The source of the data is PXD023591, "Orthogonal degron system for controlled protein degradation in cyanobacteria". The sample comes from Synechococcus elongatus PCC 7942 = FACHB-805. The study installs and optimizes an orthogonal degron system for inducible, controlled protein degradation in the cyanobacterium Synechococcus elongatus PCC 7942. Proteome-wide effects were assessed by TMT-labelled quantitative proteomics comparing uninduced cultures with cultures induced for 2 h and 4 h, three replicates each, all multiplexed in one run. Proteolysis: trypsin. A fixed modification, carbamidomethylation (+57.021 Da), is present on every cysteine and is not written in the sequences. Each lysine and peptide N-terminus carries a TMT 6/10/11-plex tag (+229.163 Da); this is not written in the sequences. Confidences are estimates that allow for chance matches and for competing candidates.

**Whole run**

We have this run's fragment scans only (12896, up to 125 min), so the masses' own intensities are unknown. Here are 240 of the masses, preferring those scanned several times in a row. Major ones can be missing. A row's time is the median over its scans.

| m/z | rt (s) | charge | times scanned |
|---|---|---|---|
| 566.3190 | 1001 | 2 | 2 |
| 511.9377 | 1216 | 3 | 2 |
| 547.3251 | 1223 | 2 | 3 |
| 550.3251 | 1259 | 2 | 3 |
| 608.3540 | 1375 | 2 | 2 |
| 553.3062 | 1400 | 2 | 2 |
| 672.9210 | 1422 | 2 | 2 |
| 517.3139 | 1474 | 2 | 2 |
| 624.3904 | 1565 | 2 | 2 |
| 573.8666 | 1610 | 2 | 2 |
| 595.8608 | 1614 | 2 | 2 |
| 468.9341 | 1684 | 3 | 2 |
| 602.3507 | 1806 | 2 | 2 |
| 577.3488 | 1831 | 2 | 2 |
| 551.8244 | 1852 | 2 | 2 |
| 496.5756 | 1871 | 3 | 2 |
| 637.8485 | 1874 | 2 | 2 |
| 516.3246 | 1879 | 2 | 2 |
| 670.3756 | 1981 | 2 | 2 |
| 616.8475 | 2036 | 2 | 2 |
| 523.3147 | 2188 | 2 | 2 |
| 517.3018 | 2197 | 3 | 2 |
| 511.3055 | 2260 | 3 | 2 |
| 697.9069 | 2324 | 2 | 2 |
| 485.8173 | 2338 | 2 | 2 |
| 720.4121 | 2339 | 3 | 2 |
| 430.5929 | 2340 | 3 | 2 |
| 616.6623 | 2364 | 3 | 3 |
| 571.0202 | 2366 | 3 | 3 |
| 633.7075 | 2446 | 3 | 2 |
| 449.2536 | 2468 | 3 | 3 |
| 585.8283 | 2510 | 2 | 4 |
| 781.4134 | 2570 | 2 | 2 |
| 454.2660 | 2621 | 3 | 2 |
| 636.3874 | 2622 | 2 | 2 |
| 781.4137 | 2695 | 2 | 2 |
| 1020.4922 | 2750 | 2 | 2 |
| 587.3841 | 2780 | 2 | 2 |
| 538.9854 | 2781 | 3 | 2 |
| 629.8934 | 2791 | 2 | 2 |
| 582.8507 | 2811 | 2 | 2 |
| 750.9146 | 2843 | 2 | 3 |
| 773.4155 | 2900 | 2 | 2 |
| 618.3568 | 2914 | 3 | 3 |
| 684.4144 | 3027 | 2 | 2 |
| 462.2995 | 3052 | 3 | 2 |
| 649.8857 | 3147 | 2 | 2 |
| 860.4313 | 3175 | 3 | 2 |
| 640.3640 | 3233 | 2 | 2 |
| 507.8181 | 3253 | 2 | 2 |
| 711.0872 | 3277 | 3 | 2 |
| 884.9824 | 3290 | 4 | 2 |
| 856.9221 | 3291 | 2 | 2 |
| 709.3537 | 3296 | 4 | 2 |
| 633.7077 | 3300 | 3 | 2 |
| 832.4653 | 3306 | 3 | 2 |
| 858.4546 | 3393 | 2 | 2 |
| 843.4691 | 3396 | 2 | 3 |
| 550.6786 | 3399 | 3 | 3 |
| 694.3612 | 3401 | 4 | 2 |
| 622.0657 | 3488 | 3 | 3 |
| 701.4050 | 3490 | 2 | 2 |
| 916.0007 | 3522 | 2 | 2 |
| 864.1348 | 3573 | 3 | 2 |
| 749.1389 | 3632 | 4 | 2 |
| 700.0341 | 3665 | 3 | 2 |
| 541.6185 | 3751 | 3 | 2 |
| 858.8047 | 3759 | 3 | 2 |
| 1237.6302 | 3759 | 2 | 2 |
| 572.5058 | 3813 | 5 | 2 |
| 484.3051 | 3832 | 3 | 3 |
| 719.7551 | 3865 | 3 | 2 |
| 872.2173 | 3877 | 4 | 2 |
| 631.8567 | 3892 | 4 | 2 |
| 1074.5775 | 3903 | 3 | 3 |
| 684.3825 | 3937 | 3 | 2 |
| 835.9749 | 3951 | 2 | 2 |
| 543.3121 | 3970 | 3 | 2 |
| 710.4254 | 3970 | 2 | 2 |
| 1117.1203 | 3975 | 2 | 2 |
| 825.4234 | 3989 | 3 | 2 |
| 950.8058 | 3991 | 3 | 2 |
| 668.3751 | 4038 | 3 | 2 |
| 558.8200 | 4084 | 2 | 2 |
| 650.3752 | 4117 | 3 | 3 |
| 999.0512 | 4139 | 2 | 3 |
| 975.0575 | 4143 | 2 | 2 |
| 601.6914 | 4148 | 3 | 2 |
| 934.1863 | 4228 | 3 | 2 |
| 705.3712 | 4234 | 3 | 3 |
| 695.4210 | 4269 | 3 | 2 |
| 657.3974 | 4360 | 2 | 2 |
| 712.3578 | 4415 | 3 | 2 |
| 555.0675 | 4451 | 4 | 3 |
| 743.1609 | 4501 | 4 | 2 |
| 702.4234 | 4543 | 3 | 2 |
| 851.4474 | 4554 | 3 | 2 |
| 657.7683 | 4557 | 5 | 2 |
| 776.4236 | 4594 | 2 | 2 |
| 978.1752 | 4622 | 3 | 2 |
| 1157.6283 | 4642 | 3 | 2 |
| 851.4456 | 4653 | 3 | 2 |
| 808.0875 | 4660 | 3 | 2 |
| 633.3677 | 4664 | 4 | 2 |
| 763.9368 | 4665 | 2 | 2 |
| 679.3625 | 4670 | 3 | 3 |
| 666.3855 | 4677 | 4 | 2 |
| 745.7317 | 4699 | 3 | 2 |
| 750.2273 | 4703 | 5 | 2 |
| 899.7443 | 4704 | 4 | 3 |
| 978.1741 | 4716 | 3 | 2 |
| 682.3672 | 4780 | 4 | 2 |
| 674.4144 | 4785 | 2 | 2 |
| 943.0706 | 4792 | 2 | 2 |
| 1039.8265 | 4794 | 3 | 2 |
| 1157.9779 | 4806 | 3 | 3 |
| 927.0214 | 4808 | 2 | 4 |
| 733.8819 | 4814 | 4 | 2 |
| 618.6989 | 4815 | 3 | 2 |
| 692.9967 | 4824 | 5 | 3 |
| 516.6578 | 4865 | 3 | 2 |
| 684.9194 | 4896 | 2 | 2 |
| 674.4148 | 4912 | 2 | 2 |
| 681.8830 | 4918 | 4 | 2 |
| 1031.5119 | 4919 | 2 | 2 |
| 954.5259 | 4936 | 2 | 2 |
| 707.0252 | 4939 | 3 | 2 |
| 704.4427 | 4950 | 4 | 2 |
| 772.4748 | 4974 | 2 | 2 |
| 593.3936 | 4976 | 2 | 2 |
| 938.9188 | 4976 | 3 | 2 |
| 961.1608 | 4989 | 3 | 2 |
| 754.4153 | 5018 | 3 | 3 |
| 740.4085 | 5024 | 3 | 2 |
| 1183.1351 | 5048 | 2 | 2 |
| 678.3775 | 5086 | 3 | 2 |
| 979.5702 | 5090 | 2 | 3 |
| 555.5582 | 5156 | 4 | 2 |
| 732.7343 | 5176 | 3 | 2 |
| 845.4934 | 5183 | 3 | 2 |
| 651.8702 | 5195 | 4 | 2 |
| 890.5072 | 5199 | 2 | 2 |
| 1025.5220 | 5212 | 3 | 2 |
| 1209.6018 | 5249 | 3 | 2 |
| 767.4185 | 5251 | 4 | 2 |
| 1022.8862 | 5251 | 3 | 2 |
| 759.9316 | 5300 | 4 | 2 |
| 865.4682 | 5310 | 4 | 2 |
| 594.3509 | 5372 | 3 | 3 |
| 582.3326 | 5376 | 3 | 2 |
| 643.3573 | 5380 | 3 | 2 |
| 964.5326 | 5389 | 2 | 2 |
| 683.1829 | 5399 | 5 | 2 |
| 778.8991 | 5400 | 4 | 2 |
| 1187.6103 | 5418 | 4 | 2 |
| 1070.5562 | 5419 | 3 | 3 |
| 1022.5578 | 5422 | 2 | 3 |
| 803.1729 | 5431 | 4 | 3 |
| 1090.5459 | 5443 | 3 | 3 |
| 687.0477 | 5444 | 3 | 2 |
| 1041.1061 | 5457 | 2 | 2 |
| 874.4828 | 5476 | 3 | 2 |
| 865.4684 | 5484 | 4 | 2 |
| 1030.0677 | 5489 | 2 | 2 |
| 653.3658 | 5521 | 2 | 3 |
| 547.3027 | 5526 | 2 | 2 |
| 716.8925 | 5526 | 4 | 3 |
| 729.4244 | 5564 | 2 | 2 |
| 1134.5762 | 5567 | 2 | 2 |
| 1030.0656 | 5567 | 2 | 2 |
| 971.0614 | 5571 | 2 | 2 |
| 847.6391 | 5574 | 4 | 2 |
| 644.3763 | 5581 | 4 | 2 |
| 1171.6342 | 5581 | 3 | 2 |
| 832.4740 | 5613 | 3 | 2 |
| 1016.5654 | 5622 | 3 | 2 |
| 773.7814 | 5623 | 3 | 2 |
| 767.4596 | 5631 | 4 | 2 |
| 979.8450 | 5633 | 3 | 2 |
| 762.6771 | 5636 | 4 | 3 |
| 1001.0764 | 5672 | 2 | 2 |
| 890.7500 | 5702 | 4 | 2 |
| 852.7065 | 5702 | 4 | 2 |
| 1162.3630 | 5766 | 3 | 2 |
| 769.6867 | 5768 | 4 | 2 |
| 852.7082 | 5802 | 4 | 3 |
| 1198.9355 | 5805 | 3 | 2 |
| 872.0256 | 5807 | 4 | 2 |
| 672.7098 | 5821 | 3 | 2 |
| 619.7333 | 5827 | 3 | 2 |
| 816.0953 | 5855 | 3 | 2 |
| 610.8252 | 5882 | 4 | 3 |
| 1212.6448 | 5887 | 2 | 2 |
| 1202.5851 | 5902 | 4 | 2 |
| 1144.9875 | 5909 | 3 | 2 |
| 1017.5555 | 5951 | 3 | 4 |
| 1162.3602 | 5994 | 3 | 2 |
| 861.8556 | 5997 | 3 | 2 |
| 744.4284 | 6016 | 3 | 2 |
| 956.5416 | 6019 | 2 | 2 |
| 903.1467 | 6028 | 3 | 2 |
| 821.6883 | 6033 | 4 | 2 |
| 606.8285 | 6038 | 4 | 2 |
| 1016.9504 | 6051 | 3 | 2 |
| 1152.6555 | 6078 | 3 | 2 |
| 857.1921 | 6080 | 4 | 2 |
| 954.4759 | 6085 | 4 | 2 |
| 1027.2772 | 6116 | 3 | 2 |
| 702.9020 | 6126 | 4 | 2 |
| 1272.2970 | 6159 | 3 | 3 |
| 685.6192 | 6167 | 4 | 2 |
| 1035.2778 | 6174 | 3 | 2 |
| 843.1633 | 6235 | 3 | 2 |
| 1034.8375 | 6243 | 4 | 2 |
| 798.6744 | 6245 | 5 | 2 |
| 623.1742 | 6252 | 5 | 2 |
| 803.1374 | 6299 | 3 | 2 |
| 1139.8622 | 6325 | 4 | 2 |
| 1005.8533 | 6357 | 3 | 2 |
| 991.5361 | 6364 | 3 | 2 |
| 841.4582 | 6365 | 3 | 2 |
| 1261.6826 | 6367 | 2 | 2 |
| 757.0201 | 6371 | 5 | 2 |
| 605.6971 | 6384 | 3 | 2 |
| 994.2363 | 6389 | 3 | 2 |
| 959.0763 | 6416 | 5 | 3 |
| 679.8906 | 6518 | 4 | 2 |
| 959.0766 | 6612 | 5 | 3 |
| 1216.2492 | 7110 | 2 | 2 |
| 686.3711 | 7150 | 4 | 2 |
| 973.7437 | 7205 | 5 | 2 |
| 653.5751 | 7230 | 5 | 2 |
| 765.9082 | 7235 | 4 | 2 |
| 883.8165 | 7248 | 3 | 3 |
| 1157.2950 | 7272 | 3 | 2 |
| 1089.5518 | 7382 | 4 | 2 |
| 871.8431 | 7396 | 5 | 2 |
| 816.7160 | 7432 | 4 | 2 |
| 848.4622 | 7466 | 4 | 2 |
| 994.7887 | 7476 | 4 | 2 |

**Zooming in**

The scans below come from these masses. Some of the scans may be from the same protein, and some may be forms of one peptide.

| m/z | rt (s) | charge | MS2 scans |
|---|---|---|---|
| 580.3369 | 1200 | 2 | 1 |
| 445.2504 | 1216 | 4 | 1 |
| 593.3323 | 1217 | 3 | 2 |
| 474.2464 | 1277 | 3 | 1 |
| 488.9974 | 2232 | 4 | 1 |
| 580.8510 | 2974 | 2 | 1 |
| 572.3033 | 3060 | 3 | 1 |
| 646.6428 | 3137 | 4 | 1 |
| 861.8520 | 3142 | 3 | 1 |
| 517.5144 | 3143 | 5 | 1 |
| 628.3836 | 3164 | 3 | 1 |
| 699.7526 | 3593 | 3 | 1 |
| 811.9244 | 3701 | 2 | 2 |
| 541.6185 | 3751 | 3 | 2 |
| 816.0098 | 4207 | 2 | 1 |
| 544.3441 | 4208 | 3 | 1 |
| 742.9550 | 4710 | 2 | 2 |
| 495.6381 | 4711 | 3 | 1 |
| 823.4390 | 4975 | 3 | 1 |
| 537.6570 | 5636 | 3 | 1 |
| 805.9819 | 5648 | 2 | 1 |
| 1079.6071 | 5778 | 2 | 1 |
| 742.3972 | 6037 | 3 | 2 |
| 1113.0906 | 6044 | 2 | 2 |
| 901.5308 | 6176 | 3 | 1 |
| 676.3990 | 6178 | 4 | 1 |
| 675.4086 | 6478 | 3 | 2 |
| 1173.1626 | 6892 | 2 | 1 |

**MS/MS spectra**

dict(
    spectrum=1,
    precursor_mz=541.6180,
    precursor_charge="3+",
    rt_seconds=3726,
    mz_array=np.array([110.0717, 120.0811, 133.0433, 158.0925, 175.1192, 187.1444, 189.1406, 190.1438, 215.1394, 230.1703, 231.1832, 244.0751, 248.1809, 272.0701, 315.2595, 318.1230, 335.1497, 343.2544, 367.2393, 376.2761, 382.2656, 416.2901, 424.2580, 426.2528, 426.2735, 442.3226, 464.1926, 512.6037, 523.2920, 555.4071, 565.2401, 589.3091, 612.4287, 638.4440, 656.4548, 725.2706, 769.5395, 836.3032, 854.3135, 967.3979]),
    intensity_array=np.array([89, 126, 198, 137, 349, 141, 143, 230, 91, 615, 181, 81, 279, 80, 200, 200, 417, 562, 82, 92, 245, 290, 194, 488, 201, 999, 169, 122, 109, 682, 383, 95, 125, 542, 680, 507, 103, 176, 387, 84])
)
ID: IVITLECTECR (prob. 0.99)
From: Large ribosomal subunit protein bL33 (rpmG, Q31P67)
Assignments:
442.32,b2
555.41,b3
656.45,b4
230.17,tag ion
343.25,b1
638.44,b4-18
725.27,y5
335.15,y2
854.31,y6
565.24,y4
175.12,y1
315.26,a1
318.12,y2-17
133.04,imm C(cam)
836.30,y6-18
464.19,y3
187.14,internal IT-28
158.09,y1-17
769.54,b5
215.14,internal IT
967.40,y7

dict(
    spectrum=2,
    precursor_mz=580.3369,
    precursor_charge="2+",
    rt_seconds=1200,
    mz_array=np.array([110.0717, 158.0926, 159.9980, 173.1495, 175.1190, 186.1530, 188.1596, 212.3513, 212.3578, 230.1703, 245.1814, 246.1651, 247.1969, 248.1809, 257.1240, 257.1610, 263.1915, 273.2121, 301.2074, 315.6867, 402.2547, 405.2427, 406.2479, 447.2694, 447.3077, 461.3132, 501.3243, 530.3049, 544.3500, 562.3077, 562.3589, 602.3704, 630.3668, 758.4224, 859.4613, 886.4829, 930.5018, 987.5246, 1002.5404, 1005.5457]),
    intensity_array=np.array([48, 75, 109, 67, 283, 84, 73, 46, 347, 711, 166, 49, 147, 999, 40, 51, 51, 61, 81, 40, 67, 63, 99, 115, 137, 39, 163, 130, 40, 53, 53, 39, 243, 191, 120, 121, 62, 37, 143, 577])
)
ID: ATVEQQVR (prob. 0.99)
From: Protein RecA (recA, Q31RD9)
Assignments:
230.17,tag ion
175.12,y1
630.37,b4
758.42,b5
501.32,b3
530.30,y4
886.48,b6
859.46,y7
301.21,b1
158.09,y1-17
402.25,b2
273.21,a1
257.16,y2-17
602.37,a4

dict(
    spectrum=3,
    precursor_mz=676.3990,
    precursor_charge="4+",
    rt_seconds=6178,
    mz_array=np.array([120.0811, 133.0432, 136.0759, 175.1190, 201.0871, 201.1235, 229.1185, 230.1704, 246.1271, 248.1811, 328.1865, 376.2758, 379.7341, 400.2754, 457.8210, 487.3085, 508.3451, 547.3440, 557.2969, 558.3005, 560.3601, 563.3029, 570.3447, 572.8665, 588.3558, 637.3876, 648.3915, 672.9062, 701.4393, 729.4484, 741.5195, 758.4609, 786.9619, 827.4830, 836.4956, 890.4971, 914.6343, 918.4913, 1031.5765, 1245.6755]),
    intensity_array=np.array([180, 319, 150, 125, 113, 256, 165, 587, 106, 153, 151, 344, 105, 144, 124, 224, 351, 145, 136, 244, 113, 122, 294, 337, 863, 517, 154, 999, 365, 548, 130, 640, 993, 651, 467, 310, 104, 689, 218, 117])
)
ID: GISTLGCLVDLAEETGVILRK (prob. 0.99)
From: Protein RecA (recA, Q31RD9)
Assignments:
672.91,y10(2+)
786.96,y12(2+)
588.36,b4
918.49,b7
827.48,y13-18(2+)
758.46,b6
230.17,tag ion
729.45,y11(2+)
637.39,y9(2+)
836.50,y13(2+)
701.44,b5
508.35,y7(2+)
376.28,y1
572.87,y8(2+)
133.04,imm C(cam)
890.50,a7
570.34,b4-18
201.12,internal IS
487.31,b3
1031.58,b8
229.12,internal DL
328.19,internal LVD
400.28,b2
741.52,y4-17
457.82,y6(2+)
1245.68,b10
560.36,a4
201.09,internal AE
914.63,y6

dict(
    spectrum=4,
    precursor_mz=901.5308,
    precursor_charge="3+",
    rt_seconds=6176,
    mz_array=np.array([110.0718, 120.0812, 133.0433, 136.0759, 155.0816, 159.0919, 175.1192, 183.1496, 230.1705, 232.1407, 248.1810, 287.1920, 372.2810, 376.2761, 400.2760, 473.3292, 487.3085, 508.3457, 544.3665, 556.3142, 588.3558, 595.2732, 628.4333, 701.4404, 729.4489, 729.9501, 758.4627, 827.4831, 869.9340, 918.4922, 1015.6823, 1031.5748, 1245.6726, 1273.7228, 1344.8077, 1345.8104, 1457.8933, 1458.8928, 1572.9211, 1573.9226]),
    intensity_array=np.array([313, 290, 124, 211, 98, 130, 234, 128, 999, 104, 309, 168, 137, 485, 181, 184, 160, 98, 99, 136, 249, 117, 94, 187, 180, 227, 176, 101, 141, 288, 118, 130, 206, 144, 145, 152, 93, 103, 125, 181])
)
Same neutral mass as scan 3, at another charge and at about the same time. The peaks in common include scan 3's b5, b6, b7, b8, b10, y1, y7(2+) and y11(2+).
ID: GISTLGCLVDLAEETGVILRK (prob. 0.90)
From: Protein RecA (recA, Q31RD9)
Assignments:
230.17,tag ion
376.28,y1
918.49,b7
588.36,b4
729.95,y11(2+) isotope
1245.67,b10
701.44,b5
1573.92,y12 isotope
400.28,b2
729.45,y11(2+)
758.46,b6
287.19,b1
487.31,b3
1345.81,y10 isotope
1344.81,y10
372.28,a2
1031.57,b8
1572.92,y12
133.04,imm C(cam)
1015.68,y7
1458.89,y11 isotope
508.35,y7(2+)
628.43,y3-17
1457.89,y11

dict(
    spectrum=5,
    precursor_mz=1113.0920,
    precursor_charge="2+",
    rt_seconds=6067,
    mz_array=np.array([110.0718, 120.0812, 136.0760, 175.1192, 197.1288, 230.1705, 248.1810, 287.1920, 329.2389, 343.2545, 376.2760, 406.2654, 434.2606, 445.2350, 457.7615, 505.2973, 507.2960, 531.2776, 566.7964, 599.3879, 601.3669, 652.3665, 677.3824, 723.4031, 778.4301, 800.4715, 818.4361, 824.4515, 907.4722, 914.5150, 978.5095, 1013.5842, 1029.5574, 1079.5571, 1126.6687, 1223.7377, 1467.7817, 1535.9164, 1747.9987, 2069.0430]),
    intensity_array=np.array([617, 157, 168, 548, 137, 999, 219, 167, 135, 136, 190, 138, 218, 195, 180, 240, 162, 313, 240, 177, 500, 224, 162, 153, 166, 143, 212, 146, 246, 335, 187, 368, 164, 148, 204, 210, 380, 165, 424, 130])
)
ID: GFAFATVASDELADALIER (prob. 0.99)
From: RNA-binding region RNP-1 (Synpcc7942_0790, Q31Q47)
Assignments:
230.17,tag ion
175.12,y1
601.37,y5
505.30,b3
652.37,b4
434.26,b2
287.19,b1
1029.56,y9
120.08,imm F
723.40,b5
824.45,b6
406.27,a2
Looks chimeric with: LTVEQNVILTHIPDAQLPTLLAEPLLTR [z=3] - y5 599.39, b5 800.47, b6 914.52, b7 1013.58, b8 1126.67, y11 1223.74, y14 1535.92, y16 1748.00

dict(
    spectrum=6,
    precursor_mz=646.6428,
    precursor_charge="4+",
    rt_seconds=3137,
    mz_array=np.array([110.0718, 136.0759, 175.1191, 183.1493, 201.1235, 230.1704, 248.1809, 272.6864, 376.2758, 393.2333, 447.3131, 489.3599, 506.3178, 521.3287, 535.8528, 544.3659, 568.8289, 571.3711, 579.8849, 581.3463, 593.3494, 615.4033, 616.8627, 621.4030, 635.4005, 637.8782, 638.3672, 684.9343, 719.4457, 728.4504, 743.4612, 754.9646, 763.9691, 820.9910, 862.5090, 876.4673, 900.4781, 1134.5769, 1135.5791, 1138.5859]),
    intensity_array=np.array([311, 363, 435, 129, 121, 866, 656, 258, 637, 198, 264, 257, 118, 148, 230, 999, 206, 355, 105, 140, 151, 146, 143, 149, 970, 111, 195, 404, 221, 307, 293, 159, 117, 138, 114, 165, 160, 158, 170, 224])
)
ID: EKLALGAQVSANTVGAAPAK (prob. 0.99)
From: Protein RecA (recA, Q31RD9)
Assignments:
544.37,y3
635.40,b8(2+)
230.17,tag ion
376.28,y1
684.93,b9(2+)
571.37,b7(2+)
728.45,b10(2+)
743.46,y6
447.31,y2
272.69,y3(2+)
535.85,b6(2+)
719.45,b10-18(2+)
754.96,b11-18(2+)
615.40,y4
820.99,b12(2+)
201.12,internal TV
763.97,b11(2+)
862.51,b13-18(2+)

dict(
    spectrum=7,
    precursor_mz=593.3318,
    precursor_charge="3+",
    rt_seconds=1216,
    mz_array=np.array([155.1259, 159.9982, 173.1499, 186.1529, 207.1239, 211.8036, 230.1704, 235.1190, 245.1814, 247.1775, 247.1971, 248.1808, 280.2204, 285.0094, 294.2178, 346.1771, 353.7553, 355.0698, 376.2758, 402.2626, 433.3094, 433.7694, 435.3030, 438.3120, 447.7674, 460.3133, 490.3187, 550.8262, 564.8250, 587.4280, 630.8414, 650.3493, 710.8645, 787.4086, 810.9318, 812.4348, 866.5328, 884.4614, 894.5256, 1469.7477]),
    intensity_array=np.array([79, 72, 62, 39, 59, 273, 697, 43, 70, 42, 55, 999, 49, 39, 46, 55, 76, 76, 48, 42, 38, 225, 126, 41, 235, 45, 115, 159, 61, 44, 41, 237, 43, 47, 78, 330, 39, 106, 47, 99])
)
ID: KFCPHCNK (prob. 0.99)
From: Large ribosomal subunit protein bL33 (rpmG, Q31P67)
Assignments:
230.17,tag ion
650.35,y3
447.77,b3(2+)
490.32,y2
884.46,y5
564.83,b5(2+)
376.28,y1
787.41,y4
894.53,b3
294.22,b1(2+)
587.43,b1
866.53,a3

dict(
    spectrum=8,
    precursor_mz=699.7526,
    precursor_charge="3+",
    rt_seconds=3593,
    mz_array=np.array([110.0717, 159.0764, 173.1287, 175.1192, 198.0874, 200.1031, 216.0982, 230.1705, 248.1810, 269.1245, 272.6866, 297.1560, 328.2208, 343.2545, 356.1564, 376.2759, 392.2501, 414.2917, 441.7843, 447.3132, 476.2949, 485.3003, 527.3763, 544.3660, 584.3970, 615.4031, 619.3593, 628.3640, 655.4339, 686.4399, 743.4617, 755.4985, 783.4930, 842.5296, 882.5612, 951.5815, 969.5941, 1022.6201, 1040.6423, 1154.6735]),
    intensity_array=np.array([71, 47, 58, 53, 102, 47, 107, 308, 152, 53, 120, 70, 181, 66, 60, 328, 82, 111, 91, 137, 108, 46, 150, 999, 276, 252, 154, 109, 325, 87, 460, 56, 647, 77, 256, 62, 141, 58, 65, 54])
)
Compared with scan 6, this peptide measures about 486.31 Da lighter. Shared peaks include scan 6's y1, y2, y3, y3(2+), y4 and y6.
ID: LALGAQVSANTVGAAPAK (prob. 0.99)
From: Protein RecA (recA, Q31RD9)
Assignments:
544.37,y3
783.49,b6
743.46,y6
376.28,y1
655.43,b5
230.17,tag ion
584.40,b4
882.56,b7
615.40,y4
527.38,b3
969.59,b8
447.31,y2
272.69,y3(2+)
414.29,b2
216.10,internal NT
198.09,internal NT-18
686.44,y5
842.53,y7
297.16,internal GAAP
343.25,b1
951.58,b8-18
1022.62,b9-18
755.50,a6
1154.67,b10
200.10,internal AQ
159.08,internal SA

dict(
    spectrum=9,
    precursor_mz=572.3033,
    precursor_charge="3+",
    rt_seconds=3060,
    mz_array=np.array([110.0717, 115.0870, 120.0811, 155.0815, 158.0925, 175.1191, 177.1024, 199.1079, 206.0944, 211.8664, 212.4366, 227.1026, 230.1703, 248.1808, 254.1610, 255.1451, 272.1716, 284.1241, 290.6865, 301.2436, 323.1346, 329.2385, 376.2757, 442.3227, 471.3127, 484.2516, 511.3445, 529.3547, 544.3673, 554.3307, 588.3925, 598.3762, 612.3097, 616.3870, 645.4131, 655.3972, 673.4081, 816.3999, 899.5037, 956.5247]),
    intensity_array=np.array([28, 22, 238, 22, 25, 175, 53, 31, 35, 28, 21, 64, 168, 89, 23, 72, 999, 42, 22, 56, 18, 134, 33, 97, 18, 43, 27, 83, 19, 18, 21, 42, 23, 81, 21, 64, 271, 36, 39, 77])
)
ID: VISSGPEGFQPDPR (prob. 0.99)
From: RNA-binding region RNP-1 (Synpcc7942_0790, Q31Q47)
Assignments:
272.17,y2
673.41,b5
120.08,imm F
175.12,y1
230.17,tag ion
329.24,b1
442.32,b2
529.35,b3
616.39,b4
956.52,b8
255.15,y2-17
655.40,b5-18
227.10,internal PE
301.24,a1
484.25,y4
598.38,b4-18
284.12,internal GPE
899.50,b7
816.40,y7
199.11,internal PE-28
511.34,b3-18
158.09,y1-17
612.31,y5
254.16,y2-18
155.08,internal GP
588.39,a4
645.41,a5

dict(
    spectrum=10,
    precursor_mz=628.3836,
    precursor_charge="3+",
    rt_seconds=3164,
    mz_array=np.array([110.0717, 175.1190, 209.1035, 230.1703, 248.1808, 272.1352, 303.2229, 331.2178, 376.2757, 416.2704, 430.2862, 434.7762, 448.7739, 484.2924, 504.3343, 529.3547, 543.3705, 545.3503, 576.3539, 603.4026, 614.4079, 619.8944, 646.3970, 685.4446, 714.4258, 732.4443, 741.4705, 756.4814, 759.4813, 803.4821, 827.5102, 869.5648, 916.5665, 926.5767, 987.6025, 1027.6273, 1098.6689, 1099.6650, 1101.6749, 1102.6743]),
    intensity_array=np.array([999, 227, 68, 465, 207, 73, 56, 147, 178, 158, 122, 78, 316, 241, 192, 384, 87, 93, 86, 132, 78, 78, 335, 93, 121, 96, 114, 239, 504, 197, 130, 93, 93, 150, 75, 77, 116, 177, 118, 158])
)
ID: TTLTLHAIAEVQK (prob. 0.99)
From: Protein RecA (recA, Q31RD9)
Assignments:
110.07,imm H
759.48,b5
230.17,tag ion
646.40,b4
448.77,b6(2+)
484.29,b7(2+)
803.48,y5
504.33,y2
376.28,y1
331.22,b1
603.40,y3
741.47,b5-18
732.44,y4
916.57,y6
545.35,b3
576.35,b9(2+)
987.60,y7
209.10,internal HA
303.22,a1
Looks chimeric with: TVIAAALVNR [z=2] - y1 175.12, b2 430.29, b3 543.37, b4 614.41, b5 685.44, y7 714.43, b6 756.48, y8 827.51, b7 869.56, y9 926.58

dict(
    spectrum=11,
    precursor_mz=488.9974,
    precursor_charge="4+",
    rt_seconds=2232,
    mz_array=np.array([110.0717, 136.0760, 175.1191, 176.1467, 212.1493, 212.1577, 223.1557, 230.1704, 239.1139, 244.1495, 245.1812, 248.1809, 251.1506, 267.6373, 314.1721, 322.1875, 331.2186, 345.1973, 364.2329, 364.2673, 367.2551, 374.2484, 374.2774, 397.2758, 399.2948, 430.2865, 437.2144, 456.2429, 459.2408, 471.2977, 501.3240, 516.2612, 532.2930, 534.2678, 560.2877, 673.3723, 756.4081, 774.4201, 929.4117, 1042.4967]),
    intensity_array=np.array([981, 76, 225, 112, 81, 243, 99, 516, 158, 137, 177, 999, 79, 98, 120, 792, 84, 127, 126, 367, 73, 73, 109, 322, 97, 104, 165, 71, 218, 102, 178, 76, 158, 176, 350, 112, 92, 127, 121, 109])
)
ID: DNTITHLEEHPDFR (prob. 0.99)
From: Protein RecA (recA, Q31RD9)
Assignments:
110.07,imm H
322.19,y2
230.17,tag ion
560.29,b3
175.12,y1
459.24,b2
534.27,y4
437.21,y3
532.29,a3
239.11,internal TH
345.20,b1
774.42,b5
929.41,y7
673.37,b4
1042.50,y8
223.16,internal HL-28
267.64,y4(2+)
756.41,b5-18
251.15,internal HL
516.26,y4-18
456.24,b6(2+)

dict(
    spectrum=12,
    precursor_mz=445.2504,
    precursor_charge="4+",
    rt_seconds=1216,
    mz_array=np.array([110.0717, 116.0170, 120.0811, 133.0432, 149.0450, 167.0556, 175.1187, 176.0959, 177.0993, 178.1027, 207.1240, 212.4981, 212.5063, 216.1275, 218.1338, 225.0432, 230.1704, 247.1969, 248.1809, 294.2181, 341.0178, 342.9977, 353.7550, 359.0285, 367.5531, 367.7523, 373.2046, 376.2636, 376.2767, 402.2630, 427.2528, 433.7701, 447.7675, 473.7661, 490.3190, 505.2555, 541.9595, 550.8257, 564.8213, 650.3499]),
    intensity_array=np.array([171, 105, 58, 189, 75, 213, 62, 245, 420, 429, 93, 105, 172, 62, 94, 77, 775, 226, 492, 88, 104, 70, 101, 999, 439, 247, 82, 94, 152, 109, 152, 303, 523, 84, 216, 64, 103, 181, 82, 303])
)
The same neutral mass as scan 7, at another charge and at about the same time. Recurring here: scan 7's b1(2+), b3(2+), b5(2+), y1, y2 and y3.
ID: KFCPHCNK (prob. 0.99)
From: Large ribosomal subunit protein bL33 (rpmG, Q31P67)
Assignments:
230.17,tag ion
447.77,b3(2+)
650.35,y3
367.75,b2(2+)
490.32,y2
133.04,imm C(cam)
110.07,imm H
376.28,y1
294.22,b1(2+)
564.82,b5(2+)
120.08,imm F

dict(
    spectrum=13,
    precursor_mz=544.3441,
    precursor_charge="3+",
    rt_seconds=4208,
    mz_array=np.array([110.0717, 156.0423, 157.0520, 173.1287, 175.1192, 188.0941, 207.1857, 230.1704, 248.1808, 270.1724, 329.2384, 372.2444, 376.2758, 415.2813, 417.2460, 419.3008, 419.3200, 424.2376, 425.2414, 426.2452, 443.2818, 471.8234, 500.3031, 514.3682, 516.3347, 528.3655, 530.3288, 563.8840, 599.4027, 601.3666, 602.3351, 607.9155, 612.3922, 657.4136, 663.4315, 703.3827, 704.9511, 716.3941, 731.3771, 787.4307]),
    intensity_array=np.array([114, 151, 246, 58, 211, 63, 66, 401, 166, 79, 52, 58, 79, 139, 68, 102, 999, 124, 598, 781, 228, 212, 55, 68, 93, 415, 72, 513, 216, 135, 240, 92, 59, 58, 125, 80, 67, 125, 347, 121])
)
ID: LKELLAAQTVS (prob. 0.99)
From: RNA-binding region RNP-1 (Synpcc7942_0790, Q31Q47)
Assignments:
563.88,b6(2+)
528.37,b5(2+)
230.17,tag ion
599.40,b7(2+)
471.82,b4(2+)
415.28,b3(2+)
663.43,b8(2+)
704.95,b9-18(2+)

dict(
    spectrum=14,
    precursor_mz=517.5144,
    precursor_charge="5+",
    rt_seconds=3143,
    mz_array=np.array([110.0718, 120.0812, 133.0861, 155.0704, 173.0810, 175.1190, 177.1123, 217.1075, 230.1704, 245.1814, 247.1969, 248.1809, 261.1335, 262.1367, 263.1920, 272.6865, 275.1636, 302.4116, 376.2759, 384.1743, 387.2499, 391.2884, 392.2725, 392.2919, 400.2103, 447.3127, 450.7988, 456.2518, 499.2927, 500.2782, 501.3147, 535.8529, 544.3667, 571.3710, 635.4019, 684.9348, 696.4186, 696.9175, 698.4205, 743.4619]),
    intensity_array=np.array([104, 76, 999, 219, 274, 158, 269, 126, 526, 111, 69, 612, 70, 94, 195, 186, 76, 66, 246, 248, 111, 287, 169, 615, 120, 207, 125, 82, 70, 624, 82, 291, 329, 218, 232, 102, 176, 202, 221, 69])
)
Same neutral mass as scan 6, at another charge and at about the same time. The peaks in common include that scan's b7(2+), b8(2+), b9(2+), y1, y2, y3, y3(2+) and y6.
ID: EKLALGAQVSANTVGAAPAK (prob. 0.90)
From: Protein RecA (recA, Q31RD9)
Assignments:
230.17,tag ion
544.37,y3
535.85,b6(2+)
376.28,y1
635.40,b8(2+)
571.37,b7(2+)
447.31,y2
272.69,y3(2+)
450.80,b4(2+)
684.93,b9(2+)
743.46,y6

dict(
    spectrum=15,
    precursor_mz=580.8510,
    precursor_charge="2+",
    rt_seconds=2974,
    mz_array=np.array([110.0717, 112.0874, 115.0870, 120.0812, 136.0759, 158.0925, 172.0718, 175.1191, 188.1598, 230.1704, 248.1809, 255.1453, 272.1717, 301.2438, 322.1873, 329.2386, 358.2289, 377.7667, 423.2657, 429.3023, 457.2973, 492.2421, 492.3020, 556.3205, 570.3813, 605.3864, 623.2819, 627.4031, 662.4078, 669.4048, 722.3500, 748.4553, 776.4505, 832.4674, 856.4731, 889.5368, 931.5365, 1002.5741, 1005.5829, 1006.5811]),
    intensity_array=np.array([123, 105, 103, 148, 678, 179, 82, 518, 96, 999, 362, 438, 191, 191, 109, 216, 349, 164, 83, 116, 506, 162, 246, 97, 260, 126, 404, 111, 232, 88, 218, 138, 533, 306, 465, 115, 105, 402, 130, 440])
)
ID: VYIGNLPR (prob. 0.99)
From: RNA-binding region RNP-1 (Synpcc7942_0790, Q31Q47)
Assignments:
230.17,tag ion
136.08,imm Y
776.45,b5
175.12,y1
255.15,y2-17
832.47,y7
492.30,b2
662.41,b4
329.24,b1
272.17,y2
301.24,a1
158.09,y1-17
748.46,a5
605.39,b3
889.54,b6
112.09,imm R-17
556.32,y5
669.40,y6
172.07,internal GN
Looks chimeric with: QVLGNDYVMSTER [z=3] - b2 457.30, y4 492.24, b3 570.38, y5 623.28, b4 627.40, y6 722.35, b6 856.47

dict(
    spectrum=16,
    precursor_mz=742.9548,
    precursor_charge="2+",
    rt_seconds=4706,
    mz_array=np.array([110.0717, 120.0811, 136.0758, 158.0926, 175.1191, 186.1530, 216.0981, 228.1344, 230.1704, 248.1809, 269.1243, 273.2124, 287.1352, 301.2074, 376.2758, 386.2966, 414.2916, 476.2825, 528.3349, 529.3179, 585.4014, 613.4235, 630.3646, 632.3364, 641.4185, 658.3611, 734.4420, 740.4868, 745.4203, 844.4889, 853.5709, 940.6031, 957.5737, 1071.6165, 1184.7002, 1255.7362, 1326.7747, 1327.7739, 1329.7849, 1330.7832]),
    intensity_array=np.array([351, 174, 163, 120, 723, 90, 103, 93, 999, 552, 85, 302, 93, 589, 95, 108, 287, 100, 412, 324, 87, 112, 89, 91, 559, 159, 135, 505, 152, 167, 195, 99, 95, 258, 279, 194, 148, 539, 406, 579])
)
ID: ALNLVLSQIER (prob. 0.99)
From: Protein RecA (recA, Q31RD9)
Assignments:
230.17,tag ion
175.12,y1
301.21,b1
641.42,b4
740.49,b5
528.33,b3
273.21,a1
414.29,b2
1184.70,y10
1071.62,y9
853.57,b6
844.49,y7
745.42,y6
734.44,prec-17(2+)
158.09,y1-17
613.42,a4
386.30,a2
216.10,internal SQ
940.60,b7
957.57,y8
287.14,y2-17
228.13,internal LN
632.34,y5

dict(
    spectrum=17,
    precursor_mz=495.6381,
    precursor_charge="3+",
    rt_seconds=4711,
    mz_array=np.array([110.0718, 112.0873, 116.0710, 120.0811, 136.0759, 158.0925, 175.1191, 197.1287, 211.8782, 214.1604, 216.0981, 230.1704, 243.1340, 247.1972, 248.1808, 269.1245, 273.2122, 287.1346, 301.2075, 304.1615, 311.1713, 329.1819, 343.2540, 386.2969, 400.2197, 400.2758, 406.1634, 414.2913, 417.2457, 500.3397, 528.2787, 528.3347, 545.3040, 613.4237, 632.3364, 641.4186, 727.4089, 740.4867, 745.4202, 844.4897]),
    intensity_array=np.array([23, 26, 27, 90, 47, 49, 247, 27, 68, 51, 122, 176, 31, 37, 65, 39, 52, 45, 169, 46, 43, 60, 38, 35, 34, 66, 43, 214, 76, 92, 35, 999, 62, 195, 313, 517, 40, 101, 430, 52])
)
Same neutral mass as scan 16, at another charge and at about the same time. Shared peaks include scan 16's b2, b3, b4, b5, y1, y5, y6 and y7.
ID: ALNLVLSQIER (prob. 0.99)
From: Protein RecA (recA, Q31RD9)
Assignments:
528.33,b3
641.42,b4
745.42,y6
632.34,y5
175.12,y1
414.29,b2
613.42,a4
230.17,tag ion
301.21,b1
216.10,internal SQ
740.49,b5
500.34,a3
417.25,y3
545.30,y4
329.18,internal LSQ
273.21,a1
844.49,y7
158.09,y1-17
304.16,y2
287.13,y2-17
311.17,internal LSQ-18
727.41,y6-18
386.30,a2
528.28,y4-17
400.22,y3-17
243.13,internal IE
112.09,imm R-17

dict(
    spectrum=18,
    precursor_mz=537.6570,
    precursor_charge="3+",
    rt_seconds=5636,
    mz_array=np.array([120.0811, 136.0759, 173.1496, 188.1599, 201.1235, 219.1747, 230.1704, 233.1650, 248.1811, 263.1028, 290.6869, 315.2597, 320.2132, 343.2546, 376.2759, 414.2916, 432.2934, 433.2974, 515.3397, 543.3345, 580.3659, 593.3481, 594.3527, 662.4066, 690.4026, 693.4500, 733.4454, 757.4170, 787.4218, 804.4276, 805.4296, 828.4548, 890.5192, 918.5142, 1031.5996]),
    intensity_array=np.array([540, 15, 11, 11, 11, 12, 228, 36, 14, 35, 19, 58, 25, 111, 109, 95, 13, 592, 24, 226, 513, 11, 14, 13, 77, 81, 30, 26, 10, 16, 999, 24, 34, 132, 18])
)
ID: IAEFDILFGK (prob. 0.99)
From: Protein RecA (recA, Q31RD9)
Assignments:
805.43,b5
433.30,y2
120.08,imm F
580.37,y3
230.17,tag ion
543.33,b3
918.51,b6
343.25,b1
376.28,y1
414.29,b2
693.45,y4
690.40,b4
315.26,a1
263.10,internal FD
890.52,a6
515.34,a3
290.69,y3(2+)
1031.60,b7
662.41,a4
787.42,b5-18

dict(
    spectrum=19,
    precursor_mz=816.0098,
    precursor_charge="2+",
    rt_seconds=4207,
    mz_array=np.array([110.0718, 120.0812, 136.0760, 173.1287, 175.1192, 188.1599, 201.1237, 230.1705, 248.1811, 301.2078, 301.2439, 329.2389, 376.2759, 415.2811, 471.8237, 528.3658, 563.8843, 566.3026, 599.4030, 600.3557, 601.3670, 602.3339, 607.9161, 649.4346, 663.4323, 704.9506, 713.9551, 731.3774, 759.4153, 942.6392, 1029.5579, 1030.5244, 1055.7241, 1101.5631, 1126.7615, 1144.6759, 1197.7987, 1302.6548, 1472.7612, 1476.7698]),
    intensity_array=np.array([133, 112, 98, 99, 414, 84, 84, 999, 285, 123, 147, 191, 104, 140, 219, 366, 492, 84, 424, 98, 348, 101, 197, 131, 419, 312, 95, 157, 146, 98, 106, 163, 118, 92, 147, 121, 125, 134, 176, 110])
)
Same neutral mass as scan 13, at another charge and at about the same time. The peaks in common include scan 13's b5(2+), b6(2+), b7(2+) and b8(2+).
ID: LKELLAAQTVS (prob. 0.99)
From: RNA-binding region RNP-1 (Synpcc7942_0790, Q31Q47)
Assignments:
230.17,tag ion
563.88,b6(2+)
599.40,b7(2+)
663.43,b8(2+)
528.37,b5(2+)
704.95,b9-18(2+)
1126.76,b6
1197.80,b7
1055.72,b5
942.64,b4
713.96,b9(2+)

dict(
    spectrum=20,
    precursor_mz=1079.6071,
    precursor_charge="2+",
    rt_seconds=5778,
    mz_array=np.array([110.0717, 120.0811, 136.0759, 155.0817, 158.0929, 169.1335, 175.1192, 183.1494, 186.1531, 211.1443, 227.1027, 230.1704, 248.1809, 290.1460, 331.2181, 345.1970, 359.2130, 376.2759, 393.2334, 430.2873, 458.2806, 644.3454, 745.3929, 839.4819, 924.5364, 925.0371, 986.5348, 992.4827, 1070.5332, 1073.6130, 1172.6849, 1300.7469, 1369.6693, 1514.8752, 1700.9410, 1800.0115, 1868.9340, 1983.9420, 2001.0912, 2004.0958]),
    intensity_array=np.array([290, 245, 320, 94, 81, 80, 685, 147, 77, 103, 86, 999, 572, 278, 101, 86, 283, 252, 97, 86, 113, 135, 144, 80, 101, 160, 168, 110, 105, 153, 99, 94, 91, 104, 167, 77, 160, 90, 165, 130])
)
ID: EVGETLQVGSAALCLLIR (prob. 0.90)
From: Membrane protein of uknown function UCP014873 (Synpcc7942_0096, Q31S41)
Assignments:
230.17,tag ion
175.12,y1
359.21,b1
986.53,b7
1700.94,y16
1073.61,y10
745.39,b5
644.35,b4
458.28,b2
1514.88,y14
331.22,a1
1172.68,y11
1300.75,y12
430.29,a2
158.09,y1-17
1800.01,y17

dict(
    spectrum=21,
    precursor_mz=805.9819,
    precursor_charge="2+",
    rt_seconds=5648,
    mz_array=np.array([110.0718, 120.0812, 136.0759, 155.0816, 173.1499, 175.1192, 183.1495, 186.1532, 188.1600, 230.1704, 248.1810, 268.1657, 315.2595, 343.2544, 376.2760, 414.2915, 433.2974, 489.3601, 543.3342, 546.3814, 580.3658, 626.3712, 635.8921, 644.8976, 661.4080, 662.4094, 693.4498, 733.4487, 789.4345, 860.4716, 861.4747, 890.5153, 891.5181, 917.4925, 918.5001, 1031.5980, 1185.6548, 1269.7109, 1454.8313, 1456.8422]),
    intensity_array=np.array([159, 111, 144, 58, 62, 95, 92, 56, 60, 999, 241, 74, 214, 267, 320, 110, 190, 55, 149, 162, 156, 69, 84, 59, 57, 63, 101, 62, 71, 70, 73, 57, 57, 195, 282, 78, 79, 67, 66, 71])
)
Same neutral mass as scan 18, in a different charge state and at about the same time. The peaks in common include that scan's b1, b2, b3, b7, y1, y2, y3 and y4.
ID: IAEFDILFGK (prob. 0.99)
From: Protein RecA (recA, Q31RD9)
Assignments:
230.17,tag ion
376.28,y1
343.25,b1
315.26,a1
433.30,y2
580.37,y3
543.33,b3
120.08,imm F
414.29,b2
693.45,y4
1031.60,b7
Looks chimeric with: IGPEYAGPLGVLQSAADGLK [z=3] - y2 489.36, y3 546.38, b4 626.37, y4 661.41, b5 789.43, b6 860.47, y7 890.52, b7 917.49

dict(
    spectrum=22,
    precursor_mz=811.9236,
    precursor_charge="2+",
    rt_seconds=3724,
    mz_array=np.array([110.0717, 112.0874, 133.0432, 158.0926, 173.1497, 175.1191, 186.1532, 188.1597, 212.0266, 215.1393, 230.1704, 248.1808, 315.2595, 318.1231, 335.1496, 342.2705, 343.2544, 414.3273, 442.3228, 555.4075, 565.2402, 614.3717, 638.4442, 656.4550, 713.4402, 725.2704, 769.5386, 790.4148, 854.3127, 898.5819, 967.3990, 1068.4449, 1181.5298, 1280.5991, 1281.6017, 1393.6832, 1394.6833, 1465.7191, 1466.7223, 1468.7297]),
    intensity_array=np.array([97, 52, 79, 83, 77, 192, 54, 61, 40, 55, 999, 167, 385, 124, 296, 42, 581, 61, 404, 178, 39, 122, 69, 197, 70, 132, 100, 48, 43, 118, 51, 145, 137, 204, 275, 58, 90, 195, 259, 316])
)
The same neutral mass as scan 1, at another charge and at about the same time. Shared peaks include scan 1's b4, b5, y1, y2, y4, y5, y6 and y7.
ID: IVITLECTECR (prob. 0.99)
From: Large ribosomal subunit protein bL33 (rpmG, Q31P67)
Assignments:
230.17,tag ion
343.25,b1
442.32,b2
315.26,a1
335.15,y2
1281.60,y10 isotope
1280.60,y10
656.46,b4
175.12,y1
555.41,b3
1068.44,y8
1181.53,y9
725.27,y5
318.12,y2-17
898.58,b6
769.54,b5
158.09,y1-17
133.04,imm C(cam)
638.44,b4-18
414.33,a2
215.14,internal IT
112.09,imm R-17
967.40,y7
854.31,y6
565.24,y4

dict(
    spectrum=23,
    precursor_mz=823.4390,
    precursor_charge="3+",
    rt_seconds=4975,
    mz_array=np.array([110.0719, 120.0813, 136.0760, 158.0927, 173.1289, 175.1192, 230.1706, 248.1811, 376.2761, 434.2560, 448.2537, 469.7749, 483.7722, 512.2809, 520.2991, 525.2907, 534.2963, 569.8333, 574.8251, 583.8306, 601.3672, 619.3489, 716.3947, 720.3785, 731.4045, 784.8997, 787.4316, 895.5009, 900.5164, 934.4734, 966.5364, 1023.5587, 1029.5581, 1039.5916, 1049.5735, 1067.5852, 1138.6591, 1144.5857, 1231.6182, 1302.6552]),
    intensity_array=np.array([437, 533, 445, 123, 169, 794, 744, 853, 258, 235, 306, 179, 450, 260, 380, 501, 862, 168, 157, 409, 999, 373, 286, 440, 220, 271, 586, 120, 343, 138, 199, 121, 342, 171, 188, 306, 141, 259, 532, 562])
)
Against scan 5, the neutral mass is about 243.13 Da heavier. Recurring here: scan 5's y1, y5 and y9. Moved by the same mass: that scan's b4 to 895.50 (b6 here), b5 to 966.54 (b7 here), b6 to 1067.59 (b8 here).
ID: SRGFAFATVASDELADALIER (prob. 0.99)
From: RNA-binding region RNP-1 (Synpcc7942_0790, Q31Q47)
Assignments:
601.37,y5
534.30,b8(2+)
175.12,y1
230.17,tag ion
787.43,y7
1302.66,y12
120.08,imm F
1231.62,y11
525.29,b8-18(2+)
483.77,b7(2+)
720.38,b12(2+)
583.83,b9(2+)
619.35,b10(2+)
900.52,y8
1029.56,y9
1067.59,b8
448.25,b6(2+)
716.39,y6
784.90,b13(2+)
1144.59,y10
731.40,b5-17
966.54,b7
1049.57,b8-18
1039.59,a8
574.83,b9-18(2+)
934.47,b16(2+)
158.09,y1-17
895.50,b6

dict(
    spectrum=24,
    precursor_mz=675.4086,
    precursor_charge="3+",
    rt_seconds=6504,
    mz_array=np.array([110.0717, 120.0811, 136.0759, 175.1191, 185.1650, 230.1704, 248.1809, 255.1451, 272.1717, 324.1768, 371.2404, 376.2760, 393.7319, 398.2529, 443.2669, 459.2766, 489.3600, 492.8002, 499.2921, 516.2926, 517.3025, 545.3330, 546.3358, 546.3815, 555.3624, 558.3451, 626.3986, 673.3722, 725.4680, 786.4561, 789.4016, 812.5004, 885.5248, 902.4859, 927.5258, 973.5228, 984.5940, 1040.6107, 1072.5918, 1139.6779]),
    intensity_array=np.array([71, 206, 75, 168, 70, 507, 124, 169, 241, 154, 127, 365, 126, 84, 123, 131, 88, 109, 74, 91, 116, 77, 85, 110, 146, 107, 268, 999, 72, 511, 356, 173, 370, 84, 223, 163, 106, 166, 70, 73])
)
ID: SAAVDIVVIDSVAALVPR (prob. 0.99)
From: Protein RecA (recA, Q31RD9)
Assignments:
673.37,b5
786.46,b6
230.17,tag ion
885.52,b7
626.40,y6
272.17,y2
927.53,y9
812.50,y8
255.15,y2-17
175.12,y1
1040.61,y10
555.36,y5
459.28,b3
371.24,y3
558.35,b4
984.59,b8
1139.68,y11
725.47,y7

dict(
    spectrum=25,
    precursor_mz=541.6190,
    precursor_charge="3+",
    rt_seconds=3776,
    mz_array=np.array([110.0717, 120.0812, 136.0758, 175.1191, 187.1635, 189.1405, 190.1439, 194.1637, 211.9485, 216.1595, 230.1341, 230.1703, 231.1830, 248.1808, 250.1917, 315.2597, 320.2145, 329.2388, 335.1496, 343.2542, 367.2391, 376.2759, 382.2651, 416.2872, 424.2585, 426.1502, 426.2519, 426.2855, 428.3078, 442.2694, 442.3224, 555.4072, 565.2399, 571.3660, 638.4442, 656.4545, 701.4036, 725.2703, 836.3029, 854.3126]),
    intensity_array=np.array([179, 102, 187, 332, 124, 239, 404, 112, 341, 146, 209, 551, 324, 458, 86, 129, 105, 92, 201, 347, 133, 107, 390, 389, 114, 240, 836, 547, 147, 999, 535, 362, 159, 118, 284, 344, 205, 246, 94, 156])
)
The same neutral mass as scan 22, at another charge. Shared peaks include scan 22's b2, b3, b4, y1, y2, y4, y5 and y6.
ID: IVITLECTECR (prob. 0.99)
From: Large ribosomal subunit protein bL33 (rpmG, Q31P67)
Assignments:
230.17,tag ion
442.32,b2
555.41,b3
343.25,b1
656.45,b4
175.12,y1
638.44,b4-18
725.27,y5
335.15,y2
565.24,y4
854.31,y6
315.26,a1
836.30,y6-18

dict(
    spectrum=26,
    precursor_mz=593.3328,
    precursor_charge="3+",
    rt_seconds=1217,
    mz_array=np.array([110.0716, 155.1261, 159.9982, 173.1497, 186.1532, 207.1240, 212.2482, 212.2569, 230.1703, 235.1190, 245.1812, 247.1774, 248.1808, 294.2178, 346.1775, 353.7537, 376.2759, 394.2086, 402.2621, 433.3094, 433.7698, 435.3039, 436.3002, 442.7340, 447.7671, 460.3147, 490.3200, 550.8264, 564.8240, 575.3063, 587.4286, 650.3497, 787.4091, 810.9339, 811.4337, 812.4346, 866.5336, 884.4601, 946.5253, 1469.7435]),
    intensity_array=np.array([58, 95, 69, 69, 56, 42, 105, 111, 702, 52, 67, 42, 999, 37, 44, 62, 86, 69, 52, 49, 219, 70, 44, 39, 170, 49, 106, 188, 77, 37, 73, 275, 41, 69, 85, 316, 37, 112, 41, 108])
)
The same precursor as scan 7 and at about the same time. Shared peaks include that scan's b1(2+), b3(2+), b5(2+), y1, y2, y3, y4 and y5.
ID: KFCPHCNK (prob. 0.99)
From: Large ribosomal subunit protein bL33 (rpmG, Q31P67)
Assignments:
230.17,tag ion
650.35,y3
447.77,b3(2+)
884.46,y5
490.32,y2
376.28,y1
564.82,b5(2+)
587.43,b1
394.21,y4(2+)
110.07,imm H
787.41,y4
442.73,y5(2+)
866.53,a3
294.22,b1(2+)

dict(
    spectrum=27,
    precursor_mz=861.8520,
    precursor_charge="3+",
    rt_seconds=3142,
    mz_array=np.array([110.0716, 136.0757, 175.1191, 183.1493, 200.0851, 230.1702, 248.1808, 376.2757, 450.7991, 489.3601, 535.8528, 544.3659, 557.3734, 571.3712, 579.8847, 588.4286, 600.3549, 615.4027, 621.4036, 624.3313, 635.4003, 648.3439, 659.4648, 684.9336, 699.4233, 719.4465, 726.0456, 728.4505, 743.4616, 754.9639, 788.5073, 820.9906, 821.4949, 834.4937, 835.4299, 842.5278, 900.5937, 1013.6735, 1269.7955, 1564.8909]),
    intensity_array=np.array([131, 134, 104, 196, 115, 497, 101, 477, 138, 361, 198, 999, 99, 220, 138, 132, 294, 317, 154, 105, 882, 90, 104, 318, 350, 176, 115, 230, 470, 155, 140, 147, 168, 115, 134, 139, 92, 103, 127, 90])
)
Same neutral mass as scan 14, in a different charge state and at about the same time. Shared peaks include scan 14's b4(2+), b6(2+), b7(2+), b8(2+), b9(2+), y1, y3 and y6.
ID: EKLALGAQVSANTVGAAPAK (prob. 0.99)
From: Protein RecA (recA, Q31RD9)
Assignments:
544.37,y3
635.40,b8(2+)
230.17,tag ion
376.28,y1
743.46,y6
684.93,b9(2+)
615.40,y4
728.45,b10(2+)
571.37,b7(2+)
535.85,b6(2+)
719.45,b10-18(2+)
821.49,b12(2+) isotope
754.96,b11-18(2+)
820.99,b12(2+)
842.53,y7
450.80,b4(2+)
1269.80,b8
1013.67,b5
900.59,b4

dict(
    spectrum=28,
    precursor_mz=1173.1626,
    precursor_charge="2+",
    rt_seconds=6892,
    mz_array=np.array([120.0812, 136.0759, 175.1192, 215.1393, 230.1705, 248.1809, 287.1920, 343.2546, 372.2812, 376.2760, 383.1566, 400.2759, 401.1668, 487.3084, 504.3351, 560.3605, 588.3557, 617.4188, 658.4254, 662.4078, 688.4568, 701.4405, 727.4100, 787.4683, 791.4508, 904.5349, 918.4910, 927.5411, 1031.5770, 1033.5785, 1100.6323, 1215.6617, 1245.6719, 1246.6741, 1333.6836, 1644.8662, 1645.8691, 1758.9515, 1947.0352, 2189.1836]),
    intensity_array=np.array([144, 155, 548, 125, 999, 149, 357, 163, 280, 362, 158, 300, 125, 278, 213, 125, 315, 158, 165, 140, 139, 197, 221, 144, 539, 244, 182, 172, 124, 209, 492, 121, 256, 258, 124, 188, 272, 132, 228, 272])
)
Against scan 3, the neutral mass is about 357.26 Da lighter. Recurring here: scan 3's b2, b3, b4, b5, b7, b8 and b10.
ID: GISTLGCLVDLAEETGVILR (prob. 0.90)
From: Protein RecA (recA, Q31RD9)
Assignments:
230.17,tag ion
175.12,y1
1100.63,y10
287.19,b1
588.36,b4
400.28,b2
372.28,a2
487.31,b3
1645.87,y15 isotope
1246.67,b10 isotope
1245.67,b10
701.44,b5
1644.87,y15
918.49,b7
658.43,y6
787.47,y7
215.14,internal TL
560.36,a4
1031.58,b8
1215.66,y11

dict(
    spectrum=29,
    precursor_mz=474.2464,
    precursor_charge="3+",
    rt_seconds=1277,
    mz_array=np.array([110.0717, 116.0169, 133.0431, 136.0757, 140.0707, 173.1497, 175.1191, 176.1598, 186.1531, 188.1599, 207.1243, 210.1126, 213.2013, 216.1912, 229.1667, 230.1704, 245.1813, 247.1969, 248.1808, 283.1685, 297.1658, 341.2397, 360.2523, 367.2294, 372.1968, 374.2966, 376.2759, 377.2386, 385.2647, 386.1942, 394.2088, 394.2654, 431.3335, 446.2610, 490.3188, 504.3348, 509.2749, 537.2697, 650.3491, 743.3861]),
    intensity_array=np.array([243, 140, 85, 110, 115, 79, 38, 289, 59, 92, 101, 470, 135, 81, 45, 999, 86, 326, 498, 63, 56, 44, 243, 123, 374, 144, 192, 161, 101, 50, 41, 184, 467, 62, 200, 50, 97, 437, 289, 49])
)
Compared with scan 12, this peptide measures about 357.26 Da lighter. Shared peaks include that scan's y1, y2 and y3. Shifted by that mass, divided by the ion's charge: that scan's b5(2+) to 386.19 (b4(2+) here).
ID: FCPHCNK (prob. 0.99)
From: Large ribosomal subunit protein bL33 (rpmG, Q31P67)
Assignments:
230.17,tag ion
537.27,b2
650.35,y3
110.07,imm H
490.32,y2
376.28,y1
377.24,b1
509.27,a2
133.04,imm C(cam)
386.19,b4(2+)
394.21,y4(2+)

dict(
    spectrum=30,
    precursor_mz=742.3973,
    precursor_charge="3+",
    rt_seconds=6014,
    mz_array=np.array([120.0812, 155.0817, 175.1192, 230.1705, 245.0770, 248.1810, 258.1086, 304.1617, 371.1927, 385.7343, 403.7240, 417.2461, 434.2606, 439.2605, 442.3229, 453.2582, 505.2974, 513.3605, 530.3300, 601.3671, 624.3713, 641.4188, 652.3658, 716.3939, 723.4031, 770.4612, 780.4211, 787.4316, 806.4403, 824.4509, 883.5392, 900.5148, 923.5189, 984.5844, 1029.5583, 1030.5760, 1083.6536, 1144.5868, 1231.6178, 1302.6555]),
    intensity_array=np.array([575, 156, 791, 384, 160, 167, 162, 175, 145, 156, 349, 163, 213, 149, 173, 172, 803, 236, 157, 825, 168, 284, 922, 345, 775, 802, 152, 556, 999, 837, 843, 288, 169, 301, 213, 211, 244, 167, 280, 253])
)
Same neutral mass as scan 5, at another charge. Recurring here: scan 5's b2, b3, b4, b5, b6, y1, y5 and y9.
ID: GFAFATVASDELADALIER (prob. 0.99)
From: RNA-binding region RNP-1 (Synpcc7942_0790, Q31Q47)
Assignments:
806.44,b6-18
652.37,b4
824.45,b6
601.37,y5
505.30,b3
175.12,y1
723.40,b5
120.08,imm F
787.43,y7
230.17,tag ion
716.39,y6
900.51,y8
1231.62,y11
1302.66,y12
1029.56,y9
434.26,b2
304.16,y2
923.52,b7
624.37,a4
1144.59,y10
417.25,y3
258.11,internal ADA
245.08,internal DE
530.33,y4
371.19,internal LADA
Looks chimeric with: VLAQEIM(ox)IVTPAISNLIR [z=3] - b2 442.32, b3 513.36, b4 641.42, b5 770.46, y8 883.54, y9 984.58, b7 1030.58, y10 1083.65

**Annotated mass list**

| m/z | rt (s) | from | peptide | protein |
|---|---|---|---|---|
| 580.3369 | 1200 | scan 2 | ATVEQQVR | recA |
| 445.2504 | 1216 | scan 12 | KFCPHCNK | rpmG |
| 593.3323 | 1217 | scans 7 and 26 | KFCPHCNK | rpmG |
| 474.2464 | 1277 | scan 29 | FCPHCNK | rpmG |
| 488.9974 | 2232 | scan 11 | DNTITHLEEHPDFR | recA |
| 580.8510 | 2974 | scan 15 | VYIGNLPR | RNA-binding region RNP-1 (Q31Q47) |
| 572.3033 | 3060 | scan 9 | VISSGPEGFQPDPR | RNA-binding region RNP-1 (Q31Q47) |
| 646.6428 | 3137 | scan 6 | EKLALGAQVSANTVGAAPAK | recA |
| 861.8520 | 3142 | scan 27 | EKLALGAQVSANTVGAAPAK | recA |
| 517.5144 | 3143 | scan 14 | EKLALGAQVSANTVGAAPAK | recA |
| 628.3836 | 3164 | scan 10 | TTLTLHAIAEVQK | recA |
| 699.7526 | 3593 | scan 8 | LALGAQVSANTVGAAPAK | recA |
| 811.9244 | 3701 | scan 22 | IVITLECTECR | rpmG |
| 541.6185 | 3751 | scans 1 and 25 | IVITLECTECR | rpmG |
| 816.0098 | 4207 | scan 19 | LKELLAAQTVS | RNA-binding region RNP-1 (Q31Q47) |
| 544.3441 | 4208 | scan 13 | LKELLAAQTVS | RNA-binding region RNP-1 (Q31Q47) |
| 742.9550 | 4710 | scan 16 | ALNLVLSQIER | recA |
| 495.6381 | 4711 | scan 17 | ALNLVLSQIER | recA |
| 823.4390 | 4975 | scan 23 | SRGFAFATVASDELADALIER | RNA-binding region RNP-1 (Q31Q47) |
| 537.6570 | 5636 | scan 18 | IAEFDILFGK | recA |
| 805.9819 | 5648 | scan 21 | IAEFDILFGK | recA |
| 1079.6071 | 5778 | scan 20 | EVGETLQVGSAALCLLIR | Membrane protein of uknown function UCP014873 (Q31S41) |
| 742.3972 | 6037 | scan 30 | GFAFATVASDELADALIER | RNA-binding region RNP-1 (Q31Q47) |
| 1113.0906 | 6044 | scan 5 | GFAFATVASDELADALIER | RNA-binding region RNP-1 (Q31Q47) |
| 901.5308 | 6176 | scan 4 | GISTLGCLVDLAEETGVILRK | recA |
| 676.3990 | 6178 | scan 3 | GISTLGCLVDLAEETGVILRK | recA |
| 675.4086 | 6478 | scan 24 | SAAVDIVVIDSVAALVPR | recA |
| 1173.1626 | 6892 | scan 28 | GISTLGCLVDLAEETGVILR | recA |

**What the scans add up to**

- Scans 1, 7, 12, 22, 25, 26 and 29: 3 peptides of Large ribosomal subunit protein bL33 (rpmG, Q31P67). These scans cover residues 9-19 and 49-56 of its 64 residues.
- Scans 2, 3, 4, 6, 8, 10, 11, 14, 16, 17, 18, 21, 24, 27 and 28: 10 peptides of Protein RecA (recA, Q31RD9). These scans cover residues 15-25, 78-90, 140-157, 262-292 and 308-349 of its 356 residues.
- Scans 5, 9, 13, 15, 19, 23 and 30: 5 peptides of RNA-binding region RNP-1 (Synpcc7942_0790, Q31Q47). These scans cover residues 5-12, 42-62, 111-124 and 132-142 of its 142 residues.